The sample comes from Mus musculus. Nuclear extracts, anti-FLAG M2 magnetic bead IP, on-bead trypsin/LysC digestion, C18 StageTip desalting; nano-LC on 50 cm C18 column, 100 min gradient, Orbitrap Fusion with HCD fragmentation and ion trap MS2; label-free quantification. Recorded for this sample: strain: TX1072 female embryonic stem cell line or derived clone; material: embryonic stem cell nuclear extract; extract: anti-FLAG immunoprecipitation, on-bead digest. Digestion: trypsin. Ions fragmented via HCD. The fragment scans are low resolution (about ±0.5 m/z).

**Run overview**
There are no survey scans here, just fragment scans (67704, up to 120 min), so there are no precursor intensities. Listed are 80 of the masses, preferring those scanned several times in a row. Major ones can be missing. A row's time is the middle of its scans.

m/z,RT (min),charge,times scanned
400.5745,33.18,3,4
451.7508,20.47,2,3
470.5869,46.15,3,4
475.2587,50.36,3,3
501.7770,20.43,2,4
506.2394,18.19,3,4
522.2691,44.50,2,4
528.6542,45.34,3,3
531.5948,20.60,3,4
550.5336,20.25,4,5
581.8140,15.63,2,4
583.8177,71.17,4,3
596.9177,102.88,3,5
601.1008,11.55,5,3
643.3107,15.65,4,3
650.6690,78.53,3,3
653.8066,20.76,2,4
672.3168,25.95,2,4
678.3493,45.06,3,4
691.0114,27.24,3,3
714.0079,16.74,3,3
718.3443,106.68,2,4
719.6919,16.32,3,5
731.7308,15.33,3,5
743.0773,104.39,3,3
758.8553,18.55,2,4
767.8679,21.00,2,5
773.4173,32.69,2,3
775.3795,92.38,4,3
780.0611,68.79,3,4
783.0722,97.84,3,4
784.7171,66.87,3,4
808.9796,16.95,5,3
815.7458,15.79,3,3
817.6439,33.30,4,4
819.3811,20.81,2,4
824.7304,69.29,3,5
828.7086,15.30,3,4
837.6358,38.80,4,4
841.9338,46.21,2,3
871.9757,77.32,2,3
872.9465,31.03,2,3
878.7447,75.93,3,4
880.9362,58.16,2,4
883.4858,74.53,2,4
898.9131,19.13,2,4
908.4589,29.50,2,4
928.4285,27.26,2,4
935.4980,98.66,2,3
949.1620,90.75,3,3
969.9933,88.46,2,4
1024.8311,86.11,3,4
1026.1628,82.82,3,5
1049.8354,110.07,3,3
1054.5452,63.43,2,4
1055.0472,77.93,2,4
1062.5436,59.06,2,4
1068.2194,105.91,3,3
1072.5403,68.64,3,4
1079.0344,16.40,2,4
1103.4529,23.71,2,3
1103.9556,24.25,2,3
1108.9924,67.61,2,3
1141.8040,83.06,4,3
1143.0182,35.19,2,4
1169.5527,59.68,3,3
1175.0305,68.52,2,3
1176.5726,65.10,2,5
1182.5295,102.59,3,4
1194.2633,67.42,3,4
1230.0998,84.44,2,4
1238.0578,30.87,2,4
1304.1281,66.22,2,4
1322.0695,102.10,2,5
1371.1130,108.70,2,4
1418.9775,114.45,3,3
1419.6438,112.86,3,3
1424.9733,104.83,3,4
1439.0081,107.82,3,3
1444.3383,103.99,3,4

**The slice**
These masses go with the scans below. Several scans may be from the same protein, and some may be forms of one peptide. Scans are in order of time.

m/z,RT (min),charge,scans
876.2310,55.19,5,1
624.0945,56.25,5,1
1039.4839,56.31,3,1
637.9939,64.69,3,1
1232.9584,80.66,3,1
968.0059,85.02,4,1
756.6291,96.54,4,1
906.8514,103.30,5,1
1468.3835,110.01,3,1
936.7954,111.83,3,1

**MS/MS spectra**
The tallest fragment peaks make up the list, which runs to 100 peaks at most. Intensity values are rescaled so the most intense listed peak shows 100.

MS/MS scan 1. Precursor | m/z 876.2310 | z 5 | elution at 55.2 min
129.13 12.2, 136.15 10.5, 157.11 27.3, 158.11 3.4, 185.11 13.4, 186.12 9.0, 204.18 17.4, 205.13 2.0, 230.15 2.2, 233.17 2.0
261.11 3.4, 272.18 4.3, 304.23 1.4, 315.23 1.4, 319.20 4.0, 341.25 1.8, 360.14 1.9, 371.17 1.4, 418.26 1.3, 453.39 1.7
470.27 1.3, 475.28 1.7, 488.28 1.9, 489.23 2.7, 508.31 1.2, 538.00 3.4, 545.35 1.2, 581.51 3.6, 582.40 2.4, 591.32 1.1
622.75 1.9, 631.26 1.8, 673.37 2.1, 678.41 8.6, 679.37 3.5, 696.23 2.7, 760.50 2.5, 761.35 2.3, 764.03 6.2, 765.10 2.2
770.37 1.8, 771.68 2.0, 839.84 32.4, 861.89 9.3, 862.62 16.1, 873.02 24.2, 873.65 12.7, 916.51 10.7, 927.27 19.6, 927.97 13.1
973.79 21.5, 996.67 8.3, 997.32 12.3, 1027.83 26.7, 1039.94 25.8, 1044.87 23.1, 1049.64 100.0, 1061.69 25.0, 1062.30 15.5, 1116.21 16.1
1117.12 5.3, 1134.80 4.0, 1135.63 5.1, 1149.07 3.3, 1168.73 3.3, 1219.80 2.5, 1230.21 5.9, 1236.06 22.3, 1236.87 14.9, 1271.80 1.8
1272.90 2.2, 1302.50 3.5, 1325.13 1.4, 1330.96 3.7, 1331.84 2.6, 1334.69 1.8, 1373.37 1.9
Peptide call: ALSSEGKPYVTKEELYQNLTREQADYCVSHMKPYVDGK
Conf.: 0.99
Source protein: Spectrin alpha chain, non-erythrocytic 1 (Sptan1, P16546)
Peak identities:
129.13	y1-H2O
136.15	Y immonium
157.11	a2
185.11	b2
204.18	y2
272.18	b3
319.20	y3
538.00	y9 2+
673.37	b7
678.41	y6
679.37	y6 iso1
760.50	b14 2+
764.03	y13 2+
873.02	precursor-H2O 5+
916.51	b9-NH3
996.67	y25 3+
1039.94	b27 3+ or y26 3+
1116.21	y28 3+
1149.07	y29 3+

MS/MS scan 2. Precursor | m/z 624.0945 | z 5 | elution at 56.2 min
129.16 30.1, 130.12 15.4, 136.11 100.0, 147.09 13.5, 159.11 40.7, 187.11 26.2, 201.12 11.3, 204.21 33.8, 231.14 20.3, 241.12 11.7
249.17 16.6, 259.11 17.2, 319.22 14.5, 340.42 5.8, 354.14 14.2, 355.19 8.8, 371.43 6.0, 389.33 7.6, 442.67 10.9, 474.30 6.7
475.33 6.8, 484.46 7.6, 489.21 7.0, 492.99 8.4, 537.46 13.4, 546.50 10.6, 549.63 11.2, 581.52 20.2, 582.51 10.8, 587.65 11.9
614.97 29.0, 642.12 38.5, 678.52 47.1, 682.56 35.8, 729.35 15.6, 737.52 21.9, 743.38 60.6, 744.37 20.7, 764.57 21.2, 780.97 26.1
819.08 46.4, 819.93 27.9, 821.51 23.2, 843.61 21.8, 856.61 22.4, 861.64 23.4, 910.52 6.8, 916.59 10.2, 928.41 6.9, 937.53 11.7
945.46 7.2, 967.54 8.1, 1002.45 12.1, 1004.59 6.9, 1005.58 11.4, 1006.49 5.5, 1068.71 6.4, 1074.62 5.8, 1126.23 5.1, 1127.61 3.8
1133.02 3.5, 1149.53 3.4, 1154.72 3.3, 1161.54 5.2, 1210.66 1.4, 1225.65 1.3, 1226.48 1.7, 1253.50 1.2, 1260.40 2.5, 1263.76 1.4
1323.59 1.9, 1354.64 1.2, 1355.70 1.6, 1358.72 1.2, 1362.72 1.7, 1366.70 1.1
Against scan 1, this peptide measures about 1260.68 Da lighter. Recurring here: that scan's y2, y3 and y6.
Peptide call: EELYQNLTREQADYCVSHMKPYVDGK
Conf.: 0.99
Source protein: Spectrin alpha chain, non-erythrocytic 1 (Sptan1, P16546)
Peak identities:
129.16	y1-H2O
136.11	Y immonium
147.09	y1
204.21	y2
231.14	a2
241.12	b2-H2O
259.11	b2
319.22	y3
354.14	b3-H2O
389.33	b6 2+
581.52	y5 or y10 2+
678.52	y6
682.56	y12 2+
743.38	y19 3+
780.97	y20 3+
819.08	y21 3+
821.51	y14 2+
861.64	y22 3+
937.53	y8
1074.62	y9

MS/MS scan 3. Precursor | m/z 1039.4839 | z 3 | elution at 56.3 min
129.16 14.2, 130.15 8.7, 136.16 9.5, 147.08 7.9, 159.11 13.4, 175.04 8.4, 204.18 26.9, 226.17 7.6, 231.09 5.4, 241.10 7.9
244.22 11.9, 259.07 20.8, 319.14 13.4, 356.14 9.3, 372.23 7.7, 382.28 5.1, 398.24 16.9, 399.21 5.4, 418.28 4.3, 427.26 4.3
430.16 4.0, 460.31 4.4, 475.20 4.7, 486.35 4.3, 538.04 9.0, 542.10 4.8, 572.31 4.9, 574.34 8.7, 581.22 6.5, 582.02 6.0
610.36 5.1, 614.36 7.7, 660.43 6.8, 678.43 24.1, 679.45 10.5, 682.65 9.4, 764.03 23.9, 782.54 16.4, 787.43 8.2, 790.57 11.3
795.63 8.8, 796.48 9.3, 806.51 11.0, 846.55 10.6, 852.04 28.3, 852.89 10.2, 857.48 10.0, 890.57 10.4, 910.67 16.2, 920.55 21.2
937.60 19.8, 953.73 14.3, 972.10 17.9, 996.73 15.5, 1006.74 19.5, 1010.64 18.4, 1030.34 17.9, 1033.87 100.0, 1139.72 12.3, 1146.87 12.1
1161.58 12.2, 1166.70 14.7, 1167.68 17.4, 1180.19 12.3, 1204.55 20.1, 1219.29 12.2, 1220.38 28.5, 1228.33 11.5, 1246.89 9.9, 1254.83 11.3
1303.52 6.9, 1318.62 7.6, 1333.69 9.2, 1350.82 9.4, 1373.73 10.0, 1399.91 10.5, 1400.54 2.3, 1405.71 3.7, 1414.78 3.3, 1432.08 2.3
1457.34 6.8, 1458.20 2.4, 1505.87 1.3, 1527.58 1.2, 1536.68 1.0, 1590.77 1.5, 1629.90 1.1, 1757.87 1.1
The same neutral mass as scan 2, at another charge and at about the same time. Recurring here: scan 2's b2, y1, y2, y3, y6, y8 and y12 2+.
Peptide call: EELYQNLTREQADYCVSHMKPYVDGK
Conf.: 0.99
Source protein: Spectrin alpha chain, non-erythrocytic 1 (Sptan1, P16546)
Peak identities:
129.16	y1-H2O
136.16	Y immonium
147.08	y1
204.18	y2
231.09	a2
241.10	b2-H2O
259.07	b2
319.14	y3
372.23	b3
418.28	y4
538.04	y9 2+
574.34	b9 2+
614.36	y16 3+
660.43	y6-H2O
678.43	y6
679.45	y6 iso1
682.65	y12 2+
764.03	y13 2+
806.51	y7
890.57	b7
937.60	y8
953.73	y24 3+
972.10	b24 3+
996.73	y25 3+
1033.87	precursor-H2O 3+
1161.58	y10
1220.38	b20 2+
1399.91	b23 2+
1457.34	b24 2+
1590.77	b13

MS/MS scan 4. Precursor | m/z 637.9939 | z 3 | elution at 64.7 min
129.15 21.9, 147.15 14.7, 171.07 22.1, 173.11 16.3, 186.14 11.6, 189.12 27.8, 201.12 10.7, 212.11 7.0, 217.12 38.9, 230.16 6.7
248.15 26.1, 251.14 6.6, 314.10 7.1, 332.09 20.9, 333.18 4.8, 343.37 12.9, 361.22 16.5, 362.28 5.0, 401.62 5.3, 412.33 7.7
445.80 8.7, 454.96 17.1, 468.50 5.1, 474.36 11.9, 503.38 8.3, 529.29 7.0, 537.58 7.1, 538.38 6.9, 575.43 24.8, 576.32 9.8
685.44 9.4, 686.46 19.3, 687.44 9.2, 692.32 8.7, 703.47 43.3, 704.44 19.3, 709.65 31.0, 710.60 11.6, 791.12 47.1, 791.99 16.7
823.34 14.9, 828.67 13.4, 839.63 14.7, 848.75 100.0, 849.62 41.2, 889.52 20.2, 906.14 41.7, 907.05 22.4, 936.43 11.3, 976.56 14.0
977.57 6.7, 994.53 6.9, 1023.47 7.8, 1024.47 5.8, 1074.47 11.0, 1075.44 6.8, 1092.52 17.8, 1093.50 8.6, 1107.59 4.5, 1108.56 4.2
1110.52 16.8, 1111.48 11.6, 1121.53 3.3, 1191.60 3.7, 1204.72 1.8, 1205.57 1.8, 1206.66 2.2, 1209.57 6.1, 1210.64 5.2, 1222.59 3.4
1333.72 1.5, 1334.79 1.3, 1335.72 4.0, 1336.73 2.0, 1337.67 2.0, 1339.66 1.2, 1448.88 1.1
Peptide call: TDDYGRDLSSVQTLLTK
Conf.: 0.99
Source protein: Spectrin alpha chain, non-erythrocytic 1 (Sptan1, P16546)
Peak identities:
129.15	y1-H2O
147.15	y1
189.12	a2
217.12	b2
230.16	y2-H2O
248.15	y2
314.10	b3-H2O
332.09	b3
361.22	y3
362.28	y3 iso1
412.33	b7 2+
474.36	y4
503.38	b9-H2O 2+
575.43	y5
576.32	y5 iso1
685.44	y6-H2O
686.46	y6-NH3
687.44	y6-NH3 iso1
703.47	y6
704.44	y6 iso1
709.65	y13 2+
791.12	y14 2+
823.34	b7
839.63	y15-H2O 2+
848.75	y15 2+
889.52	y8
906.14	y16 2+
936.43	b8
976.56	y9
977.57	y9 iso1
1023.47	b9
1024.47	b9 iso1
1092.52	b10-H2O
1093.50	b10-H2O iso1
1110.52	b10
1111.48	b10 iso1
1191.60	b11-H2O
1204.72	y11
1209.57	b11
1210.64	b11 iso1
1337.67	b12

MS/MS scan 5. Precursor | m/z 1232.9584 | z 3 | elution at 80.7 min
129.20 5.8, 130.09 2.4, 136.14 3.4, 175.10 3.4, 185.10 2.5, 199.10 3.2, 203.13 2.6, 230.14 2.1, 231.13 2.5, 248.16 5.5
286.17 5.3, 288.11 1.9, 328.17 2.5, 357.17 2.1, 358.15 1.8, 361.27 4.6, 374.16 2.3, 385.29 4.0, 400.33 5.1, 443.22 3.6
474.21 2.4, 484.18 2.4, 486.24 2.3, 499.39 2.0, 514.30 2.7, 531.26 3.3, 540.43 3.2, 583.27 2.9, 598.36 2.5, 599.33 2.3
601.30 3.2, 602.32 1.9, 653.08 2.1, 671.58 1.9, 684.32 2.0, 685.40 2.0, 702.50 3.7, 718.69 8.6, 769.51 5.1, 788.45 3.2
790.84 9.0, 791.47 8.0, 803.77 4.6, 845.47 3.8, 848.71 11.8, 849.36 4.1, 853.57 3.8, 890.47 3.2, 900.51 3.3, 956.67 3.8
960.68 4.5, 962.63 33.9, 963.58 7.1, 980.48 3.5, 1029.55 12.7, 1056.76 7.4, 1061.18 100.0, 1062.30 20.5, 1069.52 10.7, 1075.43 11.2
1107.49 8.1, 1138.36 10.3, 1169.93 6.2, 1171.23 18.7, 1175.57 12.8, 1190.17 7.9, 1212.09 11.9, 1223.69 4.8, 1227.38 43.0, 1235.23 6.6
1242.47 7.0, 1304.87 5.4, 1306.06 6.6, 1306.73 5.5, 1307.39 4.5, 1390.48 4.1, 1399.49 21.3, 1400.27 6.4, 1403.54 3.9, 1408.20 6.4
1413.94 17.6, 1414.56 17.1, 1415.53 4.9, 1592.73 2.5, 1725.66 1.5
Against scan 4, the neutral mass is about 1784.89 Da heavier. Shared peaks include that scan's y2, y3, y4, y14 2+ and y15 2+. Shifted by that mass, divided by the ion's charge: scan 4's b7 2+ to 1304.87 (b23 2+ here).
Peptide call: ADVVESWIGEKENSLKTDDYGRDLSSVQTLLTK
Conf.: 0.90
Source protein: Spectrin alpha chain, non-erythrocytic 1 (Sptan1, P16546)
Peak identities:
129.20	y1-H2O
136.14	Y immonium
230.14	y2-H2O
231.13	y2-NH3
248.16	y2
286.17	b3
361.27	y3
385.29	b4
474.21	y4
514.30	b5
583.27	b6-H2O
601.30	b6
718.69	y19 3+
790.84	y14 2+
848.71	y15 2+
900.51	b8
956.67	y17 2+
1075.43	b29 3+
1138.36	y30 3+
1171.23	y31 3+
1227.38	precursor-H2O 3+
1304.87	b23 2+
1399.49	y25 2+

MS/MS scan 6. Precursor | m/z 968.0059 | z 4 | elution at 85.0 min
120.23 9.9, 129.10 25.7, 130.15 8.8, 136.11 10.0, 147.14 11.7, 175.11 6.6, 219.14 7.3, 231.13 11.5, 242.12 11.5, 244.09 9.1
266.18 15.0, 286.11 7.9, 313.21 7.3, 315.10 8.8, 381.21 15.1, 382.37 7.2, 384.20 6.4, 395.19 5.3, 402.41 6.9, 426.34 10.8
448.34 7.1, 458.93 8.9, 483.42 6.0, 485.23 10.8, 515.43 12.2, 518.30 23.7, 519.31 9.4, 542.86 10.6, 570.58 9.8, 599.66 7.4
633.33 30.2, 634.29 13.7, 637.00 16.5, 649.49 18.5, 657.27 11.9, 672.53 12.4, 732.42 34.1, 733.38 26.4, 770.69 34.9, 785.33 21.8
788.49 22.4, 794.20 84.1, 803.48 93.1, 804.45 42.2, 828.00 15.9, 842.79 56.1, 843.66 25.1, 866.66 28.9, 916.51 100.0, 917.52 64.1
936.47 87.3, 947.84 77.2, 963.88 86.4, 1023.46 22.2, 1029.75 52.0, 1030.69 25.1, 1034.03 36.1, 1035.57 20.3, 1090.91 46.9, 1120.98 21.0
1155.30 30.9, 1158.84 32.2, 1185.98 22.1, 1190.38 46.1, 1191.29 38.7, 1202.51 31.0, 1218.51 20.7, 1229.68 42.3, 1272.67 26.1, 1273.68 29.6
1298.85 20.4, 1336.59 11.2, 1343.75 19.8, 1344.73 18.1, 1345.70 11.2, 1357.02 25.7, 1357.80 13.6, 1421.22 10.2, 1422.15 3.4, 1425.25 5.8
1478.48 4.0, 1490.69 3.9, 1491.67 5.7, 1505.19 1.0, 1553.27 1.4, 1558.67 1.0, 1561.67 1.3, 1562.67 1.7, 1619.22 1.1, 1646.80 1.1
Peptide call: KHEDFDKAINVQEEKIAALQAFADQLIAVDHYAK
Conf.: 0.99
Source protein: Spectrin alpha chain, non-erythrocytic 1 (Sptan1, P16546)
Peak identities:
120.23	F immonium
129.10	y1-H2O
136.11	Y immonium
147.14	y1
266.18	b2
381.21	y3
395.19	b3
402.41	y7 2+
458.93	y8 2+
515.43	y9 2+
518.30	y4
519.31	y4 iso1
542.86	b9 2+
633.33	y5
634.29	y5 iso1
637.00	y11 2+
649.49	b11 2+
657.27	b5
672.53	y12 2+
732.42	y6
794.20	b21 3+
803.48	y7
804.45	y7 iso1
842.79	b22 3+ or b14 2+
866.66	b23 3+
916.51	y8
917.52	y8 iso1
947.84	b25 3+
963.88	precursor-H2O 4+
1029.75	y19 2+ or y9
1034.03	b18 2+
1090.91	b19 2+
1120.98	y30 3+
1190.38	b21 2+
1272.67	y11
1336.59	y24 2+
1343.75	y12
1344.73	y12 iso1
1357.02	b24 2+
1490.69	y13

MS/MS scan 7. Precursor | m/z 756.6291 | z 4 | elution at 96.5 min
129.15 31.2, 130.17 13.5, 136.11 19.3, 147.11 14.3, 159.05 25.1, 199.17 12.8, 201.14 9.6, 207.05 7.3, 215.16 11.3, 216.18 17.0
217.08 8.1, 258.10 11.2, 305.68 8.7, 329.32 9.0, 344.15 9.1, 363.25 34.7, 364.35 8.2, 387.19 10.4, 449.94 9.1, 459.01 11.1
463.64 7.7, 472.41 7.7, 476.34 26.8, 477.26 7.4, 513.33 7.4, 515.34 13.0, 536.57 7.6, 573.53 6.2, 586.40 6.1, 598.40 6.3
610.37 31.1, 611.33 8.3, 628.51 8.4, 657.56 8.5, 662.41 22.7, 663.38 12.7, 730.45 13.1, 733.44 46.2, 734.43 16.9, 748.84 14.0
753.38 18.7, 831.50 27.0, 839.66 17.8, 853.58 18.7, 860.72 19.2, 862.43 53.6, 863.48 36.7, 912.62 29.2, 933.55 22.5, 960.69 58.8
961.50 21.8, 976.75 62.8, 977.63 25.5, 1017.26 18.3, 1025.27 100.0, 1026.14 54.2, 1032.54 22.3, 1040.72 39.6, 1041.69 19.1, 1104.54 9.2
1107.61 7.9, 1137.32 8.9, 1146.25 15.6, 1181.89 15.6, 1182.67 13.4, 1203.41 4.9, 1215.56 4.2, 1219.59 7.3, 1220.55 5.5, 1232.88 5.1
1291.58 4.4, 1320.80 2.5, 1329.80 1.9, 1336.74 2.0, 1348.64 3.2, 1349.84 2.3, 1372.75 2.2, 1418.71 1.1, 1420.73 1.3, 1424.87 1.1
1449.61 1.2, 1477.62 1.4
Peptide call: SKLGESQTLQQFSRDVDEIEAWISEK
Conf.: 0.99
Source protein: Spectrin alpha chain, non-erythrocytic 1 (Sptan1, P16546)
Peak identities:
129.15	y1-H2O
147.11	y1
159.05	W immonium
199.17	b2-NH3
216.18	b2
258.10	b5 2+ or y2-H2O
329.32	b3
363.25	y3
364.35	y3 iso1
476.34	y4
477.26	y4 iso1
515.34	b5
610.37	y10 2+
662.41	y5
663.38	y5 iso1
730.45	b7
733.44	y6
734.43	y6 iso1
831.50	b8
853.58	b15 2+
862.43	y7
863.48	y7 iso1
912.62	y15 2+
960.69	b17 2+
976.75	y16 2+
1025.27	b18 2+
1040.72	y17 2+
1104.54	y9
1137.32	b20-H2O 2+
1146.25	b20 2+
1181.89	b21 2+
1219.59	y10
1220.55	y10 iso1
1348.64	y23 2+

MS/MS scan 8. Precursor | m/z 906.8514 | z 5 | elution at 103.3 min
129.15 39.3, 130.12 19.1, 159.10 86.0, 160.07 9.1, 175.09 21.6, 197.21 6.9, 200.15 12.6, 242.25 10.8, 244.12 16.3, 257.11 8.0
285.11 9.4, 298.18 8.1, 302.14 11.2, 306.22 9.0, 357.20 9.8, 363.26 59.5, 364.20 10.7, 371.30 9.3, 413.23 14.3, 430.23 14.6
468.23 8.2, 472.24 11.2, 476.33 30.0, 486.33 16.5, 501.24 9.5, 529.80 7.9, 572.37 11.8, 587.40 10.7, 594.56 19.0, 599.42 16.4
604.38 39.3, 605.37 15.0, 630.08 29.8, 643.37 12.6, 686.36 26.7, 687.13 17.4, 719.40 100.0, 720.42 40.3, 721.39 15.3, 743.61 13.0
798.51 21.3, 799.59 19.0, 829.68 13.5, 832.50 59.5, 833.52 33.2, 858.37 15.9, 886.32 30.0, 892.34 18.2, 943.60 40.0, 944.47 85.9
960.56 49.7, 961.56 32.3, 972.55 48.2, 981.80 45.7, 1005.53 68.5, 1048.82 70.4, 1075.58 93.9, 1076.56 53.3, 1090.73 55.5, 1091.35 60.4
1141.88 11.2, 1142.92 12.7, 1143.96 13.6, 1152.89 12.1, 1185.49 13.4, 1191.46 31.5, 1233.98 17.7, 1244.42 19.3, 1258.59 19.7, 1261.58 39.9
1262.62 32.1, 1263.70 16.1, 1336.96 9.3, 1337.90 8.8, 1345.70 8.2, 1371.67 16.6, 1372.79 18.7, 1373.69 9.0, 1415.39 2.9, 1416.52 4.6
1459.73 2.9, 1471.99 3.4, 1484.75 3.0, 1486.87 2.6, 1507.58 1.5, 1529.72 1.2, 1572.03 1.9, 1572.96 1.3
Peptide call: KIEDLGAAMEEALILDNKYTEHSTVGLAQQWDQLDQLGMR
Conf.: 0.99
Source protein: Spectrin alpha chain, non-erythrocytic 1 (Sptan1, P16546)
Peak identities:
159.10	W immonium
175.09	y1
242.25	b2
306.22	y2
363.26	y3
364.20	y3 iso1
371.30	b3
468.23	b4-H2O
476.33	y4
486.33	b4
529.80	b10 2+
587.40	y5-NH3
594.56	b11 2+
599.42	b5
604.38	y5
605.37	y5 iso1
630.08	b12 2+
686.36	b13 2+
719.40	y6
720.42	y6 iso1
798.51	b8
832.50	y7
833.52	y7 iso1
858.37	b23 3+
960.56	y8
961.56	y8 iso1
981.80	b27 3+
1005.53	b28 3+
1075.58	y9
1076.56	y9 iso1
1090.73	b30 3+
1233.98	b33 3+ or b22-H2O 2+
1258.59	b12
1261.58	y10
1262.62	y10 iso1
1371.67	b13 or y11-H2O
1372.79	y11-NH3
1373.69	y11-NH3 iso1
1415.39	b26 2+
1471.99	b27 2+
1484.75	b14

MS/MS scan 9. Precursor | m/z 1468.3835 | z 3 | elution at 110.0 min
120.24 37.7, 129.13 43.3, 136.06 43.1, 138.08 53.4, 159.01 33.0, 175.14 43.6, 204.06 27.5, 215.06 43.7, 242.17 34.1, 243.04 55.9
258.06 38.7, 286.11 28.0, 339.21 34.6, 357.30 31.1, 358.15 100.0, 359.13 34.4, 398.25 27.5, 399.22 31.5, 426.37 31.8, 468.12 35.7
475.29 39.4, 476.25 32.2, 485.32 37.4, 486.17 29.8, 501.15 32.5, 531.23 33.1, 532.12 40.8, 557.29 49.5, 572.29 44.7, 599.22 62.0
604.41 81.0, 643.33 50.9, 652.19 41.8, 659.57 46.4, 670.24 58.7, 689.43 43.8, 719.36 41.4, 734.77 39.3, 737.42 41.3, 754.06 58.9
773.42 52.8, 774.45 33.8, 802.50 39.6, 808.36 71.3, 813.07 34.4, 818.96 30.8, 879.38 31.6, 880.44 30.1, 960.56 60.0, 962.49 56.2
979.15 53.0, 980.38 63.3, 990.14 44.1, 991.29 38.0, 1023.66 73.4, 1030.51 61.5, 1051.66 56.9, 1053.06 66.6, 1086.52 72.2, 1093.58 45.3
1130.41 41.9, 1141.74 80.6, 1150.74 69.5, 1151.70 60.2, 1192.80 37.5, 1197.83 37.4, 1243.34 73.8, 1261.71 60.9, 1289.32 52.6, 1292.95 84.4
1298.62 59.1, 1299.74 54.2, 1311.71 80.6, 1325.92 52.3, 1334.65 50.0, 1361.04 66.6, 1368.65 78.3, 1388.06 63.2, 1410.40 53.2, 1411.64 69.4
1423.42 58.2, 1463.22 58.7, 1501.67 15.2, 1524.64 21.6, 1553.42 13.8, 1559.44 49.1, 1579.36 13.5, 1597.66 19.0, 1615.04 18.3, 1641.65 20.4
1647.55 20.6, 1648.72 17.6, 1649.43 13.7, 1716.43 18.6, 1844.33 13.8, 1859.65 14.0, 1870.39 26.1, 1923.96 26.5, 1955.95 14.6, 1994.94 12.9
Peptide call: IEDLGAAMEEALILDNKYTEHSTVGLAQQ(deam)WDQLDQLGMR
Conf.: 0.40
Alternatives: IEDLGAAMEEALILDNKYTEHSTVGLAQQWDQLDQLGMR at M+1 0.30; IEDLGAAMEEALILDNKYTEHSTVGLAQ(deam)QWDQLDQLGMR 0.20
Source protein: Spectrin alpha chain, non-erythrocytic 1 (Sptan1, P16546)
Peak identities (top candidate):
136.06	Y immonium
159.01	W immonium
175.14	y1
215.06	a2
243.04	b2
358.15	b3
359.13	b3 iso1
599.22	b6
604.41	y5
670.24	b7
719.36	y6
960.56	y8
1130.41	b11
1261.71	y10
1289.32	y22 2+
1292.95	y34 3+
1410.40	y24 2+
1501.67	y12-NH3
1524.64	y26 2+

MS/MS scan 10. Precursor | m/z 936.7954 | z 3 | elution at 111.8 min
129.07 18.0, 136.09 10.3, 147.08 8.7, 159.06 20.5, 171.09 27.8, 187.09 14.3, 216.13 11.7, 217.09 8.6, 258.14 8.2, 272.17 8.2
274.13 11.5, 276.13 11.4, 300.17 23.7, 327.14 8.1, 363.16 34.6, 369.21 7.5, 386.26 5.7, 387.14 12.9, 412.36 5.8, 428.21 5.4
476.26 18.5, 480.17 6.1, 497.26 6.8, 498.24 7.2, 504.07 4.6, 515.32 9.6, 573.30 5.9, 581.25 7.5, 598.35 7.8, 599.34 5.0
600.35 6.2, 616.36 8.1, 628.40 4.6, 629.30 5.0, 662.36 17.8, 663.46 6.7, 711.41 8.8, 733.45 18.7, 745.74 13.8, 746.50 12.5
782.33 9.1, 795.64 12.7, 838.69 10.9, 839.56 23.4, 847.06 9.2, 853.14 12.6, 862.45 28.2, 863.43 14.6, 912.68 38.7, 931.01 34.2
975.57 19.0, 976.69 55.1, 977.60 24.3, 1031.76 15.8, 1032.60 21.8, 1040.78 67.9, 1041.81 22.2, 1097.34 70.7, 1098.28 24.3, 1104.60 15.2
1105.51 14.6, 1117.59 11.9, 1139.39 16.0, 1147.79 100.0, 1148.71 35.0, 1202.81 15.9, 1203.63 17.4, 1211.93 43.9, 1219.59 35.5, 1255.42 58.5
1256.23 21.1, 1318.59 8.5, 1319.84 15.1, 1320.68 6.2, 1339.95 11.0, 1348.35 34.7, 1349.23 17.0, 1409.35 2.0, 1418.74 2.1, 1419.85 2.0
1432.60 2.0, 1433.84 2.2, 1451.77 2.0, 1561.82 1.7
Relative to scan 7, this peptide measures about 215.12 Da lighter. Recurring here: scan 7's y5, y6, y7, y9, y15 2+, y16 2+, y17 2+ and y23 2+. Shifted by that mass, divided by the ion's charge: that scan's b5 to 300.17 (b3 here), b7 to 515.32 (b5 here), b8 to 616.36 (b6 here), b15 2+ to 745.74 (b13 2+ here), b17 2+ to 853.14 (b15 2+ here).
Peptide call: LGESQTLQQFSRDVDEIEAWISEK
Conf.: 0.99
Source protein: Spectrin alpha chain, non-erythrocytic 1 (Sptan1, P16546)
Peak identities:
129.07	y1-H2O
147.08	y1
159.06	W immonium
171.09	b2
258.14	y2-H2O or b5 2+
272.17	a3
276.13	y2
300.17	b3
363.16	y3
369.21	b4-H2O
387.14	b4
476.26	y4
497.26	b5-H2O
498.24	b5-NH3
515.32	b5
598.35	b6-H2O
616.36	b6
662.36	y5
663.46	y5 iso1
711.41	b7-H2O
733.45	y6
745.74	b13 2+
795.64	y13 2+ or b14 2+
853.14	b15 2+
862.45	y7
863.43	y7 iso1
912.68	y15 2+
931.01	precursor-H2O 3+
975.57	y8
976.69	y16 2+
1040.78	y17 2+
1097.34	y18 2+
1104.60	y9
1147.79	y19 2+
1211.93	y20 2+
1219.59	y10 or b11
1255.42	y21 2+
1318.59	y11
1319.84	y22 2+
1348.35	y23 2+
1433.84	y12

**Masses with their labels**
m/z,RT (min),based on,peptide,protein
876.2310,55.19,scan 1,ALSSEGKPYVTKEELYQNLTREQADYCVSHMKPYVDGK,Sptan1
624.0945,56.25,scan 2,EELYQNLTREQADYCVSHMKPYVDGK,Sptan1
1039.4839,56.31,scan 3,EELYQNLTREQADYCVSHMKPYVDGK,Sptan1
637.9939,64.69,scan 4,TDDYGRDLSSVQTLLTK,Sptan1
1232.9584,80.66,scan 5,ADVVESWIGEKENSLKTDDYGRDLSSVQTLLTK,Sptan1
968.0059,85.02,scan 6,KHEDFDKAINVQEEKIAALQAFADQLIAVDHYAK,Sptan1
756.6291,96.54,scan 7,SKLGESQTLQQFSRDVDEIEAWISEK,Sptan1
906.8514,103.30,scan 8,KIEDLGAAMEEALILDNKYTEHSTVGLAQQWDQLDQLGMR,Sptan1
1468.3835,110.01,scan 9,IEDLGAAMEEALILDNKYTEHSTVGLAQQ(deam)WDQLDQLGMR (modification uncertain),Sptan1
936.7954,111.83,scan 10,LGESQTLQQFSRDVDEIEAWISEK,Sptan1

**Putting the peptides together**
- Scans 1, 2, 3, 4, 5, 6, 7, 8, 9 and 10: 9 peptides of Spectrin alpha chain, non-erythrocytic 1 (Sptan1, P16546). These scans cover residues 1486-1519, 1545-1570, 1985-2017, 2264-2303 and 2415-2452 of its 2472 residues.